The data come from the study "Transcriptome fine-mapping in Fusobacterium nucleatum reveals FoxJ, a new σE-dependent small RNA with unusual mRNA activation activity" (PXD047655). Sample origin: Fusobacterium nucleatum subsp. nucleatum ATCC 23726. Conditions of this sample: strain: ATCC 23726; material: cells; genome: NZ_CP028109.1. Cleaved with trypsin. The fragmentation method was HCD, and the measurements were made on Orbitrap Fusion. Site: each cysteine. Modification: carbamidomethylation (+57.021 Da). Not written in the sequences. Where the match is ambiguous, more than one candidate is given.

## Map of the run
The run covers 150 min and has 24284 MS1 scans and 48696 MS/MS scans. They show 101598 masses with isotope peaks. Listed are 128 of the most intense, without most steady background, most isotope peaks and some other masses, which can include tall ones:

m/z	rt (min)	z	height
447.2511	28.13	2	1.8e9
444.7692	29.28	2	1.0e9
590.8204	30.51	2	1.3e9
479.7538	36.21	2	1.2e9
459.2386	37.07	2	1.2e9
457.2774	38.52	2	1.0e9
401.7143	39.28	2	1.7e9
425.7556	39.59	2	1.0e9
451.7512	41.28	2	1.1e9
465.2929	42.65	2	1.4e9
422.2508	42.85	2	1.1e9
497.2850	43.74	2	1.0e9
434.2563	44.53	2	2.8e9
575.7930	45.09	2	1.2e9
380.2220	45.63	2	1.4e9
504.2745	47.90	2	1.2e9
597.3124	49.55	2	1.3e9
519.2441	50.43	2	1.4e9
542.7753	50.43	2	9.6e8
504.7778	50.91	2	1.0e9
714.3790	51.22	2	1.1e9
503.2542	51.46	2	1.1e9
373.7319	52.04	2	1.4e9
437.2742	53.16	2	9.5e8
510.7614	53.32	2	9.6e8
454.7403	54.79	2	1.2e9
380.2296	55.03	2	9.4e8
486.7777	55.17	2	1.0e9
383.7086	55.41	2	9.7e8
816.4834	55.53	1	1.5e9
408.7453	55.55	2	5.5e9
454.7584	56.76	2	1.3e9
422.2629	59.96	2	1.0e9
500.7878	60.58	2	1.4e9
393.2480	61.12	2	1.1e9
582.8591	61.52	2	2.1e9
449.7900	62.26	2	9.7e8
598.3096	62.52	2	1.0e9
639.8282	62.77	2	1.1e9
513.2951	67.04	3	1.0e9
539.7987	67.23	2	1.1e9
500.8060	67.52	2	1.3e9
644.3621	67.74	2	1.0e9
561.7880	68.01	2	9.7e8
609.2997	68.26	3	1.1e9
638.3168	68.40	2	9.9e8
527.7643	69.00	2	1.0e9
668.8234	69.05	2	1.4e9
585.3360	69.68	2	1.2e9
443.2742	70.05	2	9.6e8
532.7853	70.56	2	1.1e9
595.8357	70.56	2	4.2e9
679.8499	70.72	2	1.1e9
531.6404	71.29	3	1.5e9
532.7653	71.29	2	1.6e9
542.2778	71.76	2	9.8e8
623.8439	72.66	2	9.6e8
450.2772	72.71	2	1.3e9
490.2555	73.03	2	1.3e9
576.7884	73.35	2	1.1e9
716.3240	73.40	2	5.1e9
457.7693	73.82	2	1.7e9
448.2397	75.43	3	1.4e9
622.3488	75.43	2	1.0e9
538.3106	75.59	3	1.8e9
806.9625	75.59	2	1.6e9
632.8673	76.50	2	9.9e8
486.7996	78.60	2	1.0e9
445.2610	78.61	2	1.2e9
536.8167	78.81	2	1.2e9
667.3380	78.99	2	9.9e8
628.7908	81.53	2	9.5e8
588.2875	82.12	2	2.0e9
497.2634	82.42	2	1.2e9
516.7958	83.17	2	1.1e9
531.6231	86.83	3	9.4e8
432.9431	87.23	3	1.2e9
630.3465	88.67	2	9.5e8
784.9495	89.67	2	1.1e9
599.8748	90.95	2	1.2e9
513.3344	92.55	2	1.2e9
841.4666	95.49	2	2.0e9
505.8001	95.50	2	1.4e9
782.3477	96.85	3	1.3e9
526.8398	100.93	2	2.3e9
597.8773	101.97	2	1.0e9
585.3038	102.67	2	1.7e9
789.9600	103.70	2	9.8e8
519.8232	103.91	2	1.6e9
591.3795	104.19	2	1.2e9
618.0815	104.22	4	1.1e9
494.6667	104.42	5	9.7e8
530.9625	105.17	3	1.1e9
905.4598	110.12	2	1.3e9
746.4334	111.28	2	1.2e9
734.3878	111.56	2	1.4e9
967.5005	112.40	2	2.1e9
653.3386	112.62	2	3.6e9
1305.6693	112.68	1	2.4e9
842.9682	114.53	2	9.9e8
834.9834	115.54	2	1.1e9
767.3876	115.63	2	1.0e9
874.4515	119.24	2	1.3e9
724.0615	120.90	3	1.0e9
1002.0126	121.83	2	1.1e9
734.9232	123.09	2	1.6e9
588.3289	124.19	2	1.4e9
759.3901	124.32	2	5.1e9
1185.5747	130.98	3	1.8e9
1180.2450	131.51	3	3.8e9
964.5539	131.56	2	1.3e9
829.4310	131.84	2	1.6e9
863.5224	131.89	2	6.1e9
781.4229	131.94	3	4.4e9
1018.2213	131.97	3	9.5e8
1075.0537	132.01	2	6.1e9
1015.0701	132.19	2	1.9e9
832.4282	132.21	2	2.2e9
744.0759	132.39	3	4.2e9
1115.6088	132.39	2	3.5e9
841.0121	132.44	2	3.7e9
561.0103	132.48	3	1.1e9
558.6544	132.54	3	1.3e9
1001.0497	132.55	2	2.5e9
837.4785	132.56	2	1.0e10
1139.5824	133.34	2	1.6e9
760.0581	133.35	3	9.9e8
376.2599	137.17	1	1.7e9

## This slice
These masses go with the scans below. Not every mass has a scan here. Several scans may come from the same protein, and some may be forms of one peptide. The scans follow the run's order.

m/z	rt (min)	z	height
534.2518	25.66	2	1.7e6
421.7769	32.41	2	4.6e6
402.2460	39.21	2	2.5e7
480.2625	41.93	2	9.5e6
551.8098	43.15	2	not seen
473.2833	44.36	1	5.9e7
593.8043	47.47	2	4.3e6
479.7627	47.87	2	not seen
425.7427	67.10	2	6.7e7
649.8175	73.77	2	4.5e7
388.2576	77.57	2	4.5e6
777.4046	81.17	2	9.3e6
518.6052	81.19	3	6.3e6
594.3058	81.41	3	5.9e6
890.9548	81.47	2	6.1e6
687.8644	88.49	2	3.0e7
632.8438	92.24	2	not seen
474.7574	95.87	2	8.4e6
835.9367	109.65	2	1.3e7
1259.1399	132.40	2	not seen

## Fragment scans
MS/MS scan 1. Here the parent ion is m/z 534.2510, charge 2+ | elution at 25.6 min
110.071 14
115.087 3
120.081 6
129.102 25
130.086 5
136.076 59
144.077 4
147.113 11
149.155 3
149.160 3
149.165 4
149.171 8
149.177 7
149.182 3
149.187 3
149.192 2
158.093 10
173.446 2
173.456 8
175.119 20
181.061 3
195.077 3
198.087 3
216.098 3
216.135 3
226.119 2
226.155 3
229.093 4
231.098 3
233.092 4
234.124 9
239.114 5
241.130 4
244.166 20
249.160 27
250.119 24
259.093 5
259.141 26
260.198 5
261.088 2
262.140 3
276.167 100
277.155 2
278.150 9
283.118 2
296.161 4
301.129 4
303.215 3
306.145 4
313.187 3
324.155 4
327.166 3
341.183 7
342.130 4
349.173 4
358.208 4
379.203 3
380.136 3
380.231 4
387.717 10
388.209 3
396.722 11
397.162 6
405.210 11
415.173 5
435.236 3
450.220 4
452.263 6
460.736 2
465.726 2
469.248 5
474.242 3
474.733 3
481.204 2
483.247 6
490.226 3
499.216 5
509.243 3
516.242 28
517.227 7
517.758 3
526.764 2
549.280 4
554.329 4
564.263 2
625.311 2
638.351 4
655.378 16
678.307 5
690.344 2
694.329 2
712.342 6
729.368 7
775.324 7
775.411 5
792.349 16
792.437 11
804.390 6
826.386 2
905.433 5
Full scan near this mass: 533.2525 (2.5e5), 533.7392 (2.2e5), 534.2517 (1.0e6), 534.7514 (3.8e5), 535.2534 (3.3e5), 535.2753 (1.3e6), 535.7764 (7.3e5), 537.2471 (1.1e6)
First choice: NFNEEERK selected as M+2
Match confidence: unlikely
Next best: N[Deamidated]FNEEERK selected as M+1 - unlikely
A deamidated peptide is hard to tell from a heavier isotope of the unmodified one.
Explained peaks (top candidate):
y1-18	129.102
y1	147.113
a2	234.124
F immonium	120.081
y6	804.390
y1-17	130.086
y2	303.215
y5	690.344

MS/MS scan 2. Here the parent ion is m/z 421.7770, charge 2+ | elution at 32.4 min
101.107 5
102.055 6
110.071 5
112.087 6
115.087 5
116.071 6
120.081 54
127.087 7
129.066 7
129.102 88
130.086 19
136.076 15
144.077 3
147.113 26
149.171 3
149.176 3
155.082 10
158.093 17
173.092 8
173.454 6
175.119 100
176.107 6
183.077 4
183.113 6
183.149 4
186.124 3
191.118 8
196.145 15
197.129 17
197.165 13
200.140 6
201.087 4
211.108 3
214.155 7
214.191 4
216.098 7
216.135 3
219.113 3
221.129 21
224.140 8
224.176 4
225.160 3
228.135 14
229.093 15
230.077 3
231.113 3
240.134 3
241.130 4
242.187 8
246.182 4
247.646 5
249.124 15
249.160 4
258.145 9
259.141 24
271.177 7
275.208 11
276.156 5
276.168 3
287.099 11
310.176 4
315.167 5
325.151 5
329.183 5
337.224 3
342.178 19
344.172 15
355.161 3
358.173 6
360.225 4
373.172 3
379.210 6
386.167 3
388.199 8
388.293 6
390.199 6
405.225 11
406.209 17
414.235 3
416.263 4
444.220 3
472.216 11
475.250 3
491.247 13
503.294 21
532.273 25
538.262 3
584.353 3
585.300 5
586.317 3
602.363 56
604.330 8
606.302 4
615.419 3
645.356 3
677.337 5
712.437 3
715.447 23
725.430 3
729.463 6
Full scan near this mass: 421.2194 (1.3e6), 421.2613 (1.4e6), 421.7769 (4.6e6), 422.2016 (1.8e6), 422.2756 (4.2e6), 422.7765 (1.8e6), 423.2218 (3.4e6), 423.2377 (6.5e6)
First choice: INNIIKK
Match confidence: probable
Next best: none
Explained peaks:
y1-18	129.102
y1	147.113
y1-17	130.086
b3	342.178
b2	228.135
y2	275.208
a2	200.140
y6	729.463
y3	388.293
b3-17	325.151
K immonium	101.107
b2-17	211.108
y6-17	712.437
y5	615.419
Likely co-fragmented peptide: KIVSGAIR, 2+, precursor 422.27. Ions: y1 175.119, b2 242.187, y4 416.263, y5 503.294, y6 602.363, y7 715.447

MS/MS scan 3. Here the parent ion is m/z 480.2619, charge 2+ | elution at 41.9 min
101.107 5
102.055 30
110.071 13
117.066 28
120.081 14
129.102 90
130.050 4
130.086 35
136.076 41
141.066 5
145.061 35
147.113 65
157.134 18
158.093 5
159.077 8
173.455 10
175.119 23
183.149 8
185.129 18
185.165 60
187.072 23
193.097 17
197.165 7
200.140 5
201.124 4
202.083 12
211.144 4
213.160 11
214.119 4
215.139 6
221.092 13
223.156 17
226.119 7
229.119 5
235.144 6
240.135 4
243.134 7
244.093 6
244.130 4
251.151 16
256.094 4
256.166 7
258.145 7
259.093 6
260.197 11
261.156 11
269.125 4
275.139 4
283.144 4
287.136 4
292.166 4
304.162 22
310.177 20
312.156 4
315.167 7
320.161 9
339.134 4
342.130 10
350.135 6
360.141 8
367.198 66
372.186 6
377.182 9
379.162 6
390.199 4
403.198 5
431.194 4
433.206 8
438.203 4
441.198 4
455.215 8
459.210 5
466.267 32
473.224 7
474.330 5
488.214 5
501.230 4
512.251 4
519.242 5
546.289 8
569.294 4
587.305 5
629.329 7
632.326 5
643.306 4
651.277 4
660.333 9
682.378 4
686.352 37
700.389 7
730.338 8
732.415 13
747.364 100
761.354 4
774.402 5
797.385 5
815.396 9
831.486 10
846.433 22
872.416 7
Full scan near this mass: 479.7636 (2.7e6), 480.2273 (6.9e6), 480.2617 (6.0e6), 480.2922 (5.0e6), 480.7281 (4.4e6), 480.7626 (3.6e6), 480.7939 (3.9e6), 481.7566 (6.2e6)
First choice: IVSNLEER
Match confidence: confident
Next best: none
Explained peaks:
y6	747.364
a2	185.165
E immonium	102.055
y1	175.119
y7	846.433
y2	304.162
b2	213.160
y5	660.333
y3	433.206
y4	546.289
y6-17	730.338
int. SNL	315.167
y1-17	158.093
y5-17	643.306
y2-17	287.136
Likely co-fragmented peptide: SGEGYVGYK, 2+, precursor 480.23. Ions: b2 145.061, y1 147.113, y2 310.177, y3 367.198, y4 466.267, y5 629.329, y6 686.352, y7 815.396, y8 872.416

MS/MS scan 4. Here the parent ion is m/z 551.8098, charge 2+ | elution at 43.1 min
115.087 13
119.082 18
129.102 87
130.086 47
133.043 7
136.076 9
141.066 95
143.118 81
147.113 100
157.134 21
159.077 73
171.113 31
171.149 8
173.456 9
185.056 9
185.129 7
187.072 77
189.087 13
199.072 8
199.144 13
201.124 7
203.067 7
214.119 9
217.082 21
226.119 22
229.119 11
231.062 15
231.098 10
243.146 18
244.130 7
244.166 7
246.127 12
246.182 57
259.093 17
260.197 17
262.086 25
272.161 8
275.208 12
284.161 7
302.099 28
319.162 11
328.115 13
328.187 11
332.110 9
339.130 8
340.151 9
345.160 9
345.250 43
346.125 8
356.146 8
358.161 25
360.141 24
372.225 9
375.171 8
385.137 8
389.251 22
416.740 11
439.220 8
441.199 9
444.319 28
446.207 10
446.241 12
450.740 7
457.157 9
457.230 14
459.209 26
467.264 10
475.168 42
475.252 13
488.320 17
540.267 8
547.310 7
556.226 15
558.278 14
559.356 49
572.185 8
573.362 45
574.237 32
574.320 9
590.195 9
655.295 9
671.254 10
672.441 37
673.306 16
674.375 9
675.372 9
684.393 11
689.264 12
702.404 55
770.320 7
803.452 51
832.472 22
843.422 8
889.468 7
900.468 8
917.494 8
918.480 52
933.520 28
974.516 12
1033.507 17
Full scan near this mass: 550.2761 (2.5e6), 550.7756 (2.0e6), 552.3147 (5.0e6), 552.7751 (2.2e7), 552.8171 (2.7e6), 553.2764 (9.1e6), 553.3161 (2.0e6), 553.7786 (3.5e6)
First choice: KAENIASEIK
Match confidence: possible
Next best: EDISGLVNKK - unlikely
The fragments do not clearly separate these candidates.
Explained peaks (top candidate):
y1	147.113
y1-18	129.102
y1-17	130.086
y2	260.197
y9	974.516
b8	843.422
y5	547.310
Likely co-fragmented peptide: ADDTEEVVVK, 2+, precursor 552.78. Ions: b2 187.072, y2 246.182, b3 302.099, y3 345.250, y4 444.319, y5 573.362, y6 702.404, y7 803.452, y8 918.480, y9 1033.507

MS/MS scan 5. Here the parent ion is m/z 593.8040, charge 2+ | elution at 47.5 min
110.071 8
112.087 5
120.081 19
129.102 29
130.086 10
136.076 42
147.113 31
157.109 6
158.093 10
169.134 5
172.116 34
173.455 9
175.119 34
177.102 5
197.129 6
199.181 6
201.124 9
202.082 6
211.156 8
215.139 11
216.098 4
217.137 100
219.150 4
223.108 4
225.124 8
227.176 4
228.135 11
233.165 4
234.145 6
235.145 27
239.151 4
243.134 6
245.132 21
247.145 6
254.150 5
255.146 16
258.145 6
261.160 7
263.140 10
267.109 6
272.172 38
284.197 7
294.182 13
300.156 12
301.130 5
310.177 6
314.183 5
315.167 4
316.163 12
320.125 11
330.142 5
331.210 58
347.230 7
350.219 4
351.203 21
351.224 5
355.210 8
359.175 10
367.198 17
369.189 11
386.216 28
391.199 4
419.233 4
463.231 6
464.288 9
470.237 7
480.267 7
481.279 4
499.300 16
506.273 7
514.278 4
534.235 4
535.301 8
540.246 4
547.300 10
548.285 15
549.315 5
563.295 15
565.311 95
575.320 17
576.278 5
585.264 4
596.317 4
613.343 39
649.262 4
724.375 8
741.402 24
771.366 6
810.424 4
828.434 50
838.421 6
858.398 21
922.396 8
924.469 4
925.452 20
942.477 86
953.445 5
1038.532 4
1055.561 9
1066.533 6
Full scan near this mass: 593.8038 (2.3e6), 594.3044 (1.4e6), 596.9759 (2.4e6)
First choice: MLNSQNINPR
Match confidence: confident
Next best: none
Explained peaks:
a2	217.137
y8	942.477
y7	828.434
y5	613.343
y2	272.172
y1	175.119
y3	386.216
y6	741.402
b2	245.132
y8-17	925.452
y4	499.300
y2-17	255.146
y3-17	369.189
y1-17	158.093
b3	359.175
y9	1055.561
y6-17	724.375
int. QNIN	470.237
y8-17(2+)	463.231
y1-18	157.109
int. NSQ	330.142
R-17 immonium	112.087
y9-17	1038.532
y8-18	924.469
y5-17	596.317
int. LNS	315.167
y7-18	810.424

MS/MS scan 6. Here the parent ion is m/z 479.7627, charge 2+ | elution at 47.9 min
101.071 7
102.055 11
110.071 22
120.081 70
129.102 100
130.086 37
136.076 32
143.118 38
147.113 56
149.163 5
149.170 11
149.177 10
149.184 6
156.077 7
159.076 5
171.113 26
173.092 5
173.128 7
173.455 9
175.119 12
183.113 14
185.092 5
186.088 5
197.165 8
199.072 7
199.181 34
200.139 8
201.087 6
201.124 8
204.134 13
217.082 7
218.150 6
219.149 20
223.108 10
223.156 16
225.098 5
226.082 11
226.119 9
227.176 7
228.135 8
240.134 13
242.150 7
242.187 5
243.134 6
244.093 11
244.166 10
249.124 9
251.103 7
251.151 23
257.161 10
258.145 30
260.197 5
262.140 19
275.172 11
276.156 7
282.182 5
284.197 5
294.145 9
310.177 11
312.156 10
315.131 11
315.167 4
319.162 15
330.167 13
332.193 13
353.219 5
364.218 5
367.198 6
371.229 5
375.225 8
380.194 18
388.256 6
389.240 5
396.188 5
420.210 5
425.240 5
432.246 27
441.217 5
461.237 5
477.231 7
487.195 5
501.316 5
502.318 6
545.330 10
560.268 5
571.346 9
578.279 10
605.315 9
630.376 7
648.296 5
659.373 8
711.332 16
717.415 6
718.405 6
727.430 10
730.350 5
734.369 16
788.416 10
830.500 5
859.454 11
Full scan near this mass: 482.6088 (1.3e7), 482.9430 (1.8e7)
First choice: VAENIGLDK
Match confidence: confident
Next best: none
Explained peaks:
y1-18	129.102
y1	147.113
a2	143.118
y1-17	130.086
y4	432.246
b2	171.113
y2	262.140
E immonium	102.055
int. AEN	315.131
y8	859.454
y5	545.330
y7	788.416
y6	659.373
y3	375.225
int. IGL	284.197
b4-18	396.188

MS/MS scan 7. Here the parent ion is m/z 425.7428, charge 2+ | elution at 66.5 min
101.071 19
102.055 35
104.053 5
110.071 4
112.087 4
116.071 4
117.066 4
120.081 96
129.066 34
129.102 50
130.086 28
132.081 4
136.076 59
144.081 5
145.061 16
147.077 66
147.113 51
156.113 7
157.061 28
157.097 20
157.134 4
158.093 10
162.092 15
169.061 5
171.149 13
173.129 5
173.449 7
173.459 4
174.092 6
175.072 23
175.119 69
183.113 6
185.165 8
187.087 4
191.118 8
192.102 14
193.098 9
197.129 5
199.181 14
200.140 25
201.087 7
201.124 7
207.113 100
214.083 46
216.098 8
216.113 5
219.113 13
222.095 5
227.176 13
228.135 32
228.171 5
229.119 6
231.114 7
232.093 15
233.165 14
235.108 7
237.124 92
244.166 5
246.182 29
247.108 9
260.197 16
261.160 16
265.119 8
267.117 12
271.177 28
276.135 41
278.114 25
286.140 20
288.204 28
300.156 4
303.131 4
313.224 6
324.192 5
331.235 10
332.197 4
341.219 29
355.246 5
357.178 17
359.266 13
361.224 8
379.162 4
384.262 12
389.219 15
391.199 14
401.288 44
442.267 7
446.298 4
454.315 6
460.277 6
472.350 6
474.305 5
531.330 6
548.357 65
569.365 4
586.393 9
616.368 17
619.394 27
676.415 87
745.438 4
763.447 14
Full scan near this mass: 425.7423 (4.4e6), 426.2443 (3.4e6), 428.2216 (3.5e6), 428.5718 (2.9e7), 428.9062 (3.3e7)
First choice: SSGAFLIR
Match confidence: confident
Next best: none
Explained peaks:
F immonium	120.081
y6	676.415
y1	175.119
a2	147.077
y4	548.357
b3-18	214.083
y3	401.288
int. GAF	276.135
y2-17	271.177
b2-18	157.061
y2	288.204
y5	619.394
b2	175.072
b3	232.093
int. GAFL	389.219
y7	763.447
y3-17	384.262
y1-17	158.093
int. SGA	216.098
y4-17	531.330
R-17 immonium	112.087
int. AFL	332.197
y7-18	745.438
b4	303.131
Likely co-fragmented peptide: SFGVEALK, 2+, precursor 425.74. Ions: y1 147.113, b2 235.108, y2 260.197, y3 331.235, b4 391.199, y4 460.277, y6 616.368

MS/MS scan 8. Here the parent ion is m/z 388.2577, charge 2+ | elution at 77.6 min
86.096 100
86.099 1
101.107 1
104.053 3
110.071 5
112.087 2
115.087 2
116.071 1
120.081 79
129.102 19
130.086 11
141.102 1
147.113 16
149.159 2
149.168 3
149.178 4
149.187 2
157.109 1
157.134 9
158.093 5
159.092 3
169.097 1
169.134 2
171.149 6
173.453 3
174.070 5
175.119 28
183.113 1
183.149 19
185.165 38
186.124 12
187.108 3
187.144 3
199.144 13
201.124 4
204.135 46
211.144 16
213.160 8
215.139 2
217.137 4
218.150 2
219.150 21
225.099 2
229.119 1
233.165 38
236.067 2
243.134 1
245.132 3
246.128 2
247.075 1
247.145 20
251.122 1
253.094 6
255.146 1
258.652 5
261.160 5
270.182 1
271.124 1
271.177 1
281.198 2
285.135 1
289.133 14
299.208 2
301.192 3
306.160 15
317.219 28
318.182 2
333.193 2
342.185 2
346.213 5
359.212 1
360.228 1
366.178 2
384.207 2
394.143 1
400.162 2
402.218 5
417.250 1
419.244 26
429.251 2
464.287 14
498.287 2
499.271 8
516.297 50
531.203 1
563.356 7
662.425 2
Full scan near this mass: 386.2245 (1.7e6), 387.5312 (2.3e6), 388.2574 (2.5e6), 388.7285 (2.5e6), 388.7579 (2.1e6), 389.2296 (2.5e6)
First choice: IVVFLGK
Match confidence: confident
Next best: none
Explained peaks:
L/I immonium	86.096
F immonium	120.081
y2	204.135
a2	185.165
int. FL-28	233.165
y3	317.219
int. VF-28	219.150
int. VF	247.145
y1-18	129.102
y1	147.113
y4	464.287
int. VV	199.144
y2-18	186.124
y1-17	130.086
b2	213.160
y5	563.356
int. VV-28	171.149
int. VVF	346.213
int. FL	261.160
y2-17	187.108
y3-18	299.208
int. FLG	318.182
y6	662.425
int. VFLG	417.250
int. VFL	360.228
K immonium	101.107

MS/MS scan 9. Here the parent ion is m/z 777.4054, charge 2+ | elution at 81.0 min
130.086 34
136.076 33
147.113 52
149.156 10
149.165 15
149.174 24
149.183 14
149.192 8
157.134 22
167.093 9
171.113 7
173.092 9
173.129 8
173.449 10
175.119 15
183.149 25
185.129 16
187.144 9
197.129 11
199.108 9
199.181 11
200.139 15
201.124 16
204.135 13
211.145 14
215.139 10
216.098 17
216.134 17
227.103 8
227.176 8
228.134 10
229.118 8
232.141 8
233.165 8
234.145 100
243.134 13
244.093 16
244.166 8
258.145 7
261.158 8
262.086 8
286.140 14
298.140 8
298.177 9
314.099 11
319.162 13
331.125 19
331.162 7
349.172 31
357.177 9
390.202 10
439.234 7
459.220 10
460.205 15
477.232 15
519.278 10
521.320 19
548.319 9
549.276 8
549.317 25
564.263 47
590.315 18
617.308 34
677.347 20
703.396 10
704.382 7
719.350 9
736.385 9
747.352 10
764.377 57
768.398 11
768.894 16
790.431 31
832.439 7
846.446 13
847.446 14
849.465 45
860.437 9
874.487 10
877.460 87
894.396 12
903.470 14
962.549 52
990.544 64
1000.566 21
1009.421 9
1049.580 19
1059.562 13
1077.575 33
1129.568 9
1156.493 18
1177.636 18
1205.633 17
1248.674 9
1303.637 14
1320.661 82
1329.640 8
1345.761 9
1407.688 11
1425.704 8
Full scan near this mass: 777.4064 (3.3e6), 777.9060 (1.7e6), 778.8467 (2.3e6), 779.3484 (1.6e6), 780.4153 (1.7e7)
First choice: RLMSEFLLSQDSK
Match confidence: confident
Next best: none
Explained peaks:
y2	234.145
b7	877.460
b11	1320.661
b8	990.544
b6	764.377
y1	147.113
a8	962.549
y5	564.263
a7	849.465
y1-17	130.086
b5	617.308
b9	1077.575
y3	349.172
y7	790.431
y6	677.347
int. SQD	331.125
a9	1049.580
a10	1177.636
b10	1205.633
y2-18	216.134
int. SQ	216.098
int. LS	201.124
precursor-17(2+)	768.894
int. QD	244.093
y4	477.232
y4-17	460.205
b11-17	1303.637
b9-18	1059.562
b12	1407.688
int. LL-28	199.181
precursor-18(2+)	768.398
y4-18	459.220
int. EFL	390.202
b6-17	747.352
a6	736.385
b7-17	860.437
int. FL-28	233.165
int. LL	227.176
int. FL	261.158
int. LS-28	173.129
y3-18	331.162
b7(2+)	439.234
Likely co-fragmented peptide: GDIIFDTDEYPNR, 2+, precursor 777.86. Ions: y1 175.119, b3 286.140, y4 549.276, y7 894.396, y8 1009.421, y9 1156.493

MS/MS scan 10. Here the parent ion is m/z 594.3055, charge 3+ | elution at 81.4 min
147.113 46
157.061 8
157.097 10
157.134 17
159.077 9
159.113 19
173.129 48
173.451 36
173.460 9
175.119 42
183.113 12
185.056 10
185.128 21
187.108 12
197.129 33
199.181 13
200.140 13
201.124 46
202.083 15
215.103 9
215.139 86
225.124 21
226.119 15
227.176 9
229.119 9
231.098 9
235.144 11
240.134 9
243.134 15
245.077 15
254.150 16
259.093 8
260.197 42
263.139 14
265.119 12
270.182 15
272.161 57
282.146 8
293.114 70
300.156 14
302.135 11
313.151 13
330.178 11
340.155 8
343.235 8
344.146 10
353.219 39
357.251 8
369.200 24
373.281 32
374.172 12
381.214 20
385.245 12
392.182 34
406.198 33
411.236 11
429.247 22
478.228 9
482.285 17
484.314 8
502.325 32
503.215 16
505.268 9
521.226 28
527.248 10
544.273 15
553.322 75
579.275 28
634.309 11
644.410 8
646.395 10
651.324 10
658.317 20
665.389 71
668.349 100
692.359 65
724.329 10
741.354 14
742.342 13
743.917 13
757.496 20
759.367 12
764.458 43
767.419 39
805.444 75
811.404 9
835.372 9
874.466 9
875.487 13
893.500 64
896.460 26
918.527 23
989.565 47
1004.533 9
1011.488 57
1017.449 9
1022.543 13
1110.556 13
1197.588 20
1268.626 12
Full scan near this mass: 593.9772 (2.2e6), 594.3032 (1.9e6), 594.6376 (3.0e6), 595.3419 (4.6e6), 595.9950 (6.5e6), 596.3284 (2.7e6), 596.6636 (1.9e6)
First choice: SNKVDNTEEVYEILK
Match confidence: confident
Next best: none
Explained peaks:
y5	665.389
y7	893.500
y1	147.113
y6	764.458
y2	260.197
int. EVY	392.182
int. YEI	406.198
y4	502.325
y3	373.281
int. EEVY	521.226
b4	429.247
b6	658.317
b5	544.273
b2	202.083
b7-18	741.354
b3-17	313.151
b7-17	742.342
y7-18	875.487
y8	1022.543
int. EVY-18	374.172
b7	759.367
b3	330.178
b4-18	411.236
b2-17	185.056
b5-17	527.248
b9	1017.449
int. VYEI	505.268
y8-18	1004.533
y4-18	484.314

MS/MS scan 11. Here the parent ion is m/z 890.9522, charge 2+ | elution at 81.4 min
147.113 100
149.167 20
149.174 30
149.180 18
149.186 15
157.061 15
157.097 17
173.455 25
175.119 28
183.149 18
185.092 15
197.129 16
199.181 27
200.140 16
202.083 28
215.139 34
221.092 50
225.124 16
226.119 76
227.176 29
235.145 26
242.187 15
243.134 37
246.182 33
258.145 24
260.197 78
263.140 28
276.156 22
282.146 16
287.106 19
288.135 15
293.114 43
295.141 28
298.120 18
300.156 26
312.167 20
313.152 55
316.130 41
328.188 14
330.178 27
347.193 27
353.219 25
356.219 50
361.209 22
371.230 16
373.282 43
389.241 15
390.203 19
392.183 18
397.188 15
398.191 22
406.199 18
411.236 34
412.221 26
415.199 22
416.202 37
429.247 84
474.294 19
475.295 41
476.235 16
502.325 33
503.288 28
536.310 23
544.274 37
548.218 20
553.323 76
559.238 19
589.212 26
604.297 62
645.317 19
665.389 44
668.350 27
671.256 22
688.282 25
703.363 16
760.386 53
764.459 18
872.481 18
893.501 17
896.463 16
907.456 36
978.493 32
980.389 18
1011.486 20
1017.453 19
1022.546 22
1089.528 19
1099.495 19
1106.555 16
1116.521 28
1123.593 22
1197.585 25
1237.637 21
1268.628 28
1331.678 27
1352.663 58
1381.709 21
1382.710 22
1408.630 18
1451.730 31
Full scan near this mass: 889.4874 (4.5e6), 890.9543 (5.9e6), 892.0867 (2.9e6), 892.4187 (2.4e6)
The same neutral mass as scan 10, at another charge and at about the same time. The peaks in common include scan 10's y1, y2, y3, y4, y5, y6, y7 and y8.
First choice: SNKVDNTEEVYEILK
Match confidence: confident
Next best: none
Explained peaks:
y1	147.113
b4	429.247
y2	260.197
y11	1352.663
b3-17	313.152
int. EIL	356.219
y5	665.389
y3	373.282
b5	544.274
b4-18	411.236
y4	502.325
y12	1451.730
b10	1116.521
b2	202.083
b3	330.178
b4-17	412.221
y9	1123.593
y8	1022.546
y10	1237.637
b3-18	312.167
b9	1017.453
b10-17	1099.495
int. YEI	406.199
b12	1408.630
int. EVY	392.183
y6	764.459
y7	893.501
y9-17	1106.555
y2-18	242.187

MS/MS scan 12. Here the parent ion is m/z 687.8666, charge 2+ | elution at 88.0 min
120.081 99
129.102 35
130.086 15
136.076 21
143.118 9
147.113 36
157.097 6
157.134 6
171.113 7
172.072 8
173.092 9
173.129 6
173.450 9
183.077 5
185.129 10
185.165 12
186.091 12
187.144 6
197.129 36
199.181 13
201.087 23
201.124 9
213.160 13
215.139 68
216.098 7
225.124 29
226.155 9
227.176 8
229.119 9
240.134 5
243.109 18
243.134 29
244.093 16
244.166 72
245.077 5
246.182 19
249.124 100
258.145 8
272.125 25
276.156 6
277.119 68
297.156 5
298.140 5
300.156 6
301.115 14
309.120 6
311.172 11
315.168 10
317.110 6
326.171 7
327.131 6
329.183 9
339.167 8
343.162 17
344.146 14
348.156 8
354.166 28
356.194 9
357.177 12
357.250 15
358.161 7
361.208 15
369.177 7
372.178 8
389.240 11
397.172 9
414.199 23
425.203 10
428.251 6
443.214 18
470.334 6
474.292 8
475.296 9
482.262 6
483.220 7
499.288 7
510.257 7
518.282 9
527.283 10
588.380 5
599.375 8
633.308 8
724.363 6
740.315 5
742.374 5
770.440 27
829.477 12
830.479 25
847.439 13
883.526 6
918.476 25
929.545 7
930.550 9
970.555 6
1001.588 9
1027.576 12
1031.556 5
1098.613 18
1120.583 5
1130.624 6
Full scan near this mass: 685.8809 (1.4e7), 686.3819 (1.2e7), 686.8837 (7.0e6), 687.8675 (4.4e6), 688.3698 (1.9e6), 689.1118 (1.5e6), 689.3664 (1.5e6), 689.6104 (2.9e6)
First choice: FEAGSIGNELLPK
Match confidence: confident
Next best: none
Explained peaks:
a2	249.124
F immonium	120.081
y2	244.166
b2	277.119
y1	147.113
y1-18	129.102
y7	770.440
int. IGNE	414.199
y11	1098.613
y1-17	130.086
y3	357.250
int. GNE	301.115
int. NEL	357.177
y10	1027.576
int. GSIG	315.168
y2-18	226.155
int. AGSI	329.183
y5	599.375
int. GSI	258.145
b3	348.156
int. NEL-18	339.167
int. AGS	216.098
y8	883.526
y4	470.334
y9	970.555
int. GSI-18	240.134

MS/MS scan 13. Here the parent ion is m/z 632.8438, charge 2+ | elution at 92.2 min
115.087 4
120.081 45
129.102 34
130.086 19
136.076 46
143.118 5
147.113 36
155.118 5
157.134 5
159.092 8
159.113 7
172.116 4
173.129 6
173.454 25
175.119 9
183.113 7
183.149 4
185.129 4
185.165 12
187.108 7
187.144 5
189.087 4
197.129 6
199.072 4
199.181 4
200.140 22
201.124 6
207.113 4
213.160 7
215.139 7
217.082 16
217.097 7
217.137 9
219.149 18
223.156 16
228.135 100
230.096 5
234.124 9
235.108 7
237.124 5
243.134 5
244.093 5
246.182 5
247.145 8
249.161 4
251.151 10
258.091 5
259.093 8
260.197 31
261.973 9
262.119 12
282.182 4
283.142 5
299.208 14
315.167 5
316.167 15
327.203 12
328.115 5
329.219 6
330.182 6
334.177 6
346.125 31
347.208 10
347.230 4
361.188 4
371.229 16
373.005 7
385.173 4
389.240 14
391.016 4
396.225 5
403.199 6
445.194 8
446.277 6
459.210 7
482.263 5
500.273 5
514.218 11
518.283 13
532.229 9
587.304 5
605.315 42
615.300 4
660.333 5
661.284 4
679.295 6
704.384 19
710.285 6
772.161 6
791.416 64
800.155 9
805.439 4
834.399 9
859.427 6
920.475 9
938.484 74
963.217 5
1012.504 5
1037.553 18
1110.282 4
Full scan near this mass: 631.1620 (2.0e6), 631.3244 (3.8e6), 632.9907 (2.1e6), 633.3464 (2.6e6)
First choice: GGIVFSVSEELK
Match confidence: confident
Next best: none
Explained peaks:
b3	228.135
y8	938.484
y7	791.416
F immonium	120.081
y5	605.315
y1	147.113
y1-18	129.102
int. SEE	346.125
y2	260.197
a3	200.140
y1-17	130.086
y6	704.384
int. VF-28	219.149
y9	1037.553
y3-18	371.229
int. SE	217.082
int. VFS-18	316.167
y3	389.240
a4	299.208
y4	518.283
int. IV-28	185.165
b4	327.203
y8-18	920.475
int. VSEE	445.194
int. VF	247.145
int. EE	259.093
int. FS	235.108
int. SEEL	459.210
int. SV-28	159.113
int. EL-28	215.139
int. FS-18	217.097
int. SV	187.108
int. IV	213.160
int. VFS	334.177
int. EL	243.134
y5-18	587.304
y4-18	500.273
int. SEE-18	328.115
int. SE-18	199.072
int. SE-28	189.087
int. FS-28	207.113

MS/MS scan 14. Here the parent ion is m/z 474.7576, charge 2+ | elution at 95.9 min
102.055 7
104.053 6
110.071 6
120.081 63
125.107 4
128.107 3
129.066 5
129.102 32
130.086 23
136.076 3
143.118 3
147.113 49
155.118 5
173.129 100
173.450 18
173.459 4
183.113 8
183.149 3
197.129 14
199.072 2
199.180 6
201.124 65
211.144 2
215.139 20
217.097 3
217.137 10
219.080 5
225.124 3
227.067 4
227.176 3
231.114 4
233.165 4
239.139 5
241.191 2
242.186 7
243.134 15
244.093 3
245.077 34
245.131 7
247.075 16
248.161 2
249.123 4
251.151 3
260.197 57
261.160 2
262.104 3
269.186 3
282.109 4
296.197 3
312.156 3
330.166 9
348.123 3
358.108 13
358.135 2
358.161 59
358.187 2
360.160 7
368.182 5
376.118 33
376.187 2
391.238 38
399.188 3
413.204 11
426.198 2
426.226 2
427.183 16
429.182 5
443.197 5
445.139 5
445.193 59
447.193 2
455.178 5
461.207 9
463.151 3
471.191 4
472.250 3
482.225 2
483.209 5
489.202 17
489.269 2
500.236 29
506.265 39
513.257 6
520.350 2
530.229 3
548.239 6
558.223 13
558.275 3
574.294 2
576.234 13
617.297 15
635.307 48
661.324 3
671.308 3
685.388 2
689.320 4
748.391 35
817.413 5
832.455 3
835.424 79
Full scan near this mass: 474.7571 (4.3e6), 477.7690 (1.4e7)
First choice: ISIEDMLK
Match confidence: confident
Next best: none
Explained peaks:
a2	173.129
y7	835.424
b2	201.124
int. SIED	445.193
int. IED	358.161
y2	260.197
y1	147.113
y5	635.307
y4	506.265
y3	391.238
y6	748.391
int. ED	245.077
int. EDM	376.118
y1-18	129.102
y1-17	130.086
int. IE-28	215.139
int. IEDM	489.202
int. DM	247.075
int. IE	243.134
y5-18	617.297
int. EDM-18	358.108
int. ML-28	217.137
int. SIE	330.166
b2-18	183.113
int. DML	360.160
y2-18	242.186
E immonium	102.055
int. ML	245.131
M immonium	104.053
y7-18	817.413
int. DM-28	219.080
int. ED-18	227.067
b6	689.320
a6	661.324
b6-18	671.308
b3-18	296.197
int. SIE-18	312.156
b5	558.275
int. IE-18	225.124

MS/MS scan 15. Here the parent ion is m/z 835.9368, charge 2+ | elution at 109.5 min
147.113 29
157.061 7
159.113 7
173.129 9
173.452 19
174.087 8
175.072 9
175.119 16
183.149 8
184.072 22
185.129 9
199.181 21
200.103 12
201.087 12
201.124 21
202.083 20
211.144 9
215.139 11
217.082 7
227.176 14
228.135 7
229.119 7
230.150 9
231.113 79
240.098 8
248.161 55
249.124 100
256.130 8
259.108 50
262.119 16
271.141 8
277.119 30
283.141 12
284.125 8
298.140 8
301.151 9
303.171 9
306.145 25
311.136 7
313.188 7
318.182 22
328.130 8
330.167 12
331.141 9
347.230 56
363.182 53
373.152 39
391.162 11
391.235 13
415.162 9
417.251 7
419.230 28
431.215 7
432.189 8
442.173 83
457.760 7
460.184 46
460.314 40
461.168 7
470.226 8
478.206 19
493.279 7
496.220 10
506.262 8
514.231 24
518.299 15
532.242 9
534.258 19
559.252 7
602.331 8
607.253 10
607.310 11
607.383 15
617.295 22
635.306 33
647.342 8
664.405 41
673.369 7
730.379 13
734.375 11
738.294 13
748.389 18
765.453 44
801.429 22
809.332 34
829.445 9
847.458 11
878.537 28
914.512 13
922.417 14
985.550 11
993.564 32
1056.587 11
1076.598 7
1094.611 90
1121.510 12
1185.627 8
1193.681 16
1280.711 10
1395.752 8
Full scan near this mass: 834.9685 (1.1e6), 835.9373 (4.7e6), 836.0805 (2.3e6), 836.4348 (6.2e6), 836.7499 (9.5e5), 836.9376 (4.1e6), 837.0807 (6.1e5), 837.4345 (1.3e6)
First choice: EFNSVTDLTGFIVTK
Match confidence: confident
Next best: none
Explained peaks:
a2	249.124
y10	1094.611
y3	347.230
y2	248.161
b2-18	259.108
b4-18	460.184
y7	765.453
y6	664.405
y4	460.314
b3-18	373.152
y9	993.564
b2	277.119
y1	147.113
int. LTGF	419.230
y8	878.537
int. TGF	306.145
int. GFI	318.182
y11	1193.681
y5	607.383
int. TDL	330.167
int. NSV-18	283.141
b3	391.162
y12	1280.711
int. NSV	301.151
y2-18	230.150
b4-17	461.168
int. TDLT	431.215
int. GFIV	417.251
b5-18	559.252
y10-18	1076.598
Likely co-fragmented peptide: KGTPFAAQIAAEQAAQIAMENGMR, 3+, precursor 835.42. Ions: y1 175.119, y3 363.182, b6 602.331, b7 673.369, b8 801.429, b9 914.512, b10 985.550, b11 1056.587, b12 1185.627

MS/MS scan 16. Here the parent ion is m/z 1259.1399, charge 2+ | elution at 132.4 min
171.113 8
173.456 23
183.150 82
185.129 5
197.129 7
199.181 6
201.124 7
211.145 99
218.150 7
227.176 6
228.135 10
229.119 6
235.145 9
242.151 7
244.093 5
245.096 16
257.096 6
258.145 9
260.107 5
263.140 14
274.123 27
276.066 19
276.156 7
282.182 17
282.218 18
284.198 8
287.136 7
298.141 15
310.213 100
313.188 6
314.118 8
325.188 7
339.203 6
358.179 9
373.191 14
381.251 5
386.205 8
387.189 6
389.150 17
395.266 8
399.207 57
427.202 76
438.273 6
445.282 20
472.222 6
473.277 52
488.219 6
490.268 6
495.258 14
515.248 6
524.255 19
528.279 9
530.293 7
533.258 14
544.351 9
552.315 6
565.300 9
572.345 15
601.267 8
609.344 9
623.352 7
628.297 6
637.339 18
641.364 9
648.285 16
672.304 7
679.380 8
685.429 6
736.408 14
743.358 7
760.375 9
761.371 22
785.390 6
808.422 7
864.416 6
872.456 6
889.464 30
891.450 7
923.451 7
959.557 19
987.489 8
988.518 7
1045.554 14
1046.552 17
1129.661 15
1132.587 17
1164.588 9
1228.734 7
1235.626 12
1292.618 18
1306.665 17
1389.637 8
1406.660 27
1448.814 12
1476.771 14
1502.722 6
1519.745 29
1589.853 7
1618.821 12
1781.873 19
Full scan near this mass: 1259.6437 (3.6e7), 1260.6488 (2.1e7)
First choice: none found

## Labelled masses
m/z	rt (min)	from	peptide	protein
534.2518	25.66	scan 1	NFNEEERK selected as M+2 (only a guess)	Uracil-DNA glycosylase, family 4 (D5REE2), if the peptide is right
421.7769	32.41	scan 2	INNIIKK	ftsY
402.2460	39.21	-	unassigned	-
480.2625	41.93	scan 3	IVSNLEER	scpB
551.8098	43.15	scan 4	KAENIASEIK (uncertain)	HipA domain protein (D5RDG5), if the peptide is right
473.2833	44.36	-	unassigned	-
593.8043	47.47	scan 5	MLNSQNINPR	HipA domain protein (D5RDG5)
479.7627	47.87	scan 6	VAENIGLDK	HipA domain protein (D5RDG5)
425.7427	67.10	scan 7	SSGAFLIR	Uracil-DNA glycosylase, family 4 (D5REE2)
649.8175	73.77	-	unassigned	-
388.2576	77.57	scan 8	IVVFLGK	Uracil-DNA glycosylase, family 4 (D5REE2)
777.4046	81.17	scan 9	RLMSEFLLSQDSK	ftsY
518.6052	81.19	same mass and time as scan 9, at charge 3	RLMSEFLLSQDSK	ftsY
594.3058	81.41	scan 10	SNKVDNTEEVYEILK	ftsY
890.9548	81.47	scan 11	SNKVDNTEEVYEILK	ftsY
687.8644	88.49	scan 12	FEAGSIGNELLPK	Uracil-DNA glycosylase, family 4 (D5REE2)
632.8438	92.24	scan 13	GGIVFSVSEELK	ftsY
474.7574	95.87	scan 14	ISIEDMLK	scpB
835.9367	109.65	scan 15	EFNSVTDLTGFIVTK	ftsY
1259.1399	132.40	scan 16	unassigned	-

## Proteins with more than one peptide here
- Scans 2, 9, 10, 11, 13 and 15: 5 peptides of Signal recognition particle receptor FtsY (ftsY, D5RCM6). These scans cover residues 97-124, 239-245, 272-286 and 293-304 of its 333 residues.
- Scans 3 and 14: 2 peptides of Segregation and condensation protein B (scpB, D5RDX4). These scans cover residues 29-36 and 117-124 of its 181 residues.
- Scans 5 and 6: 2 peptides of HipA domain protein (HMPREF0397_1250, D5RDG5). These scans cover residues 84-93 and 347-355 of its 381 residues. Scan 4 may belong here too.
- Scans 7, 8 and 12: 3 peptides of Uracil-DNA glycosylase, family 4 (HMPREF0397_1577, D5REE2). These scans cover residues 16-28, 65-72 and 122-128 of its 198 residues. Scan 1 may belong here too.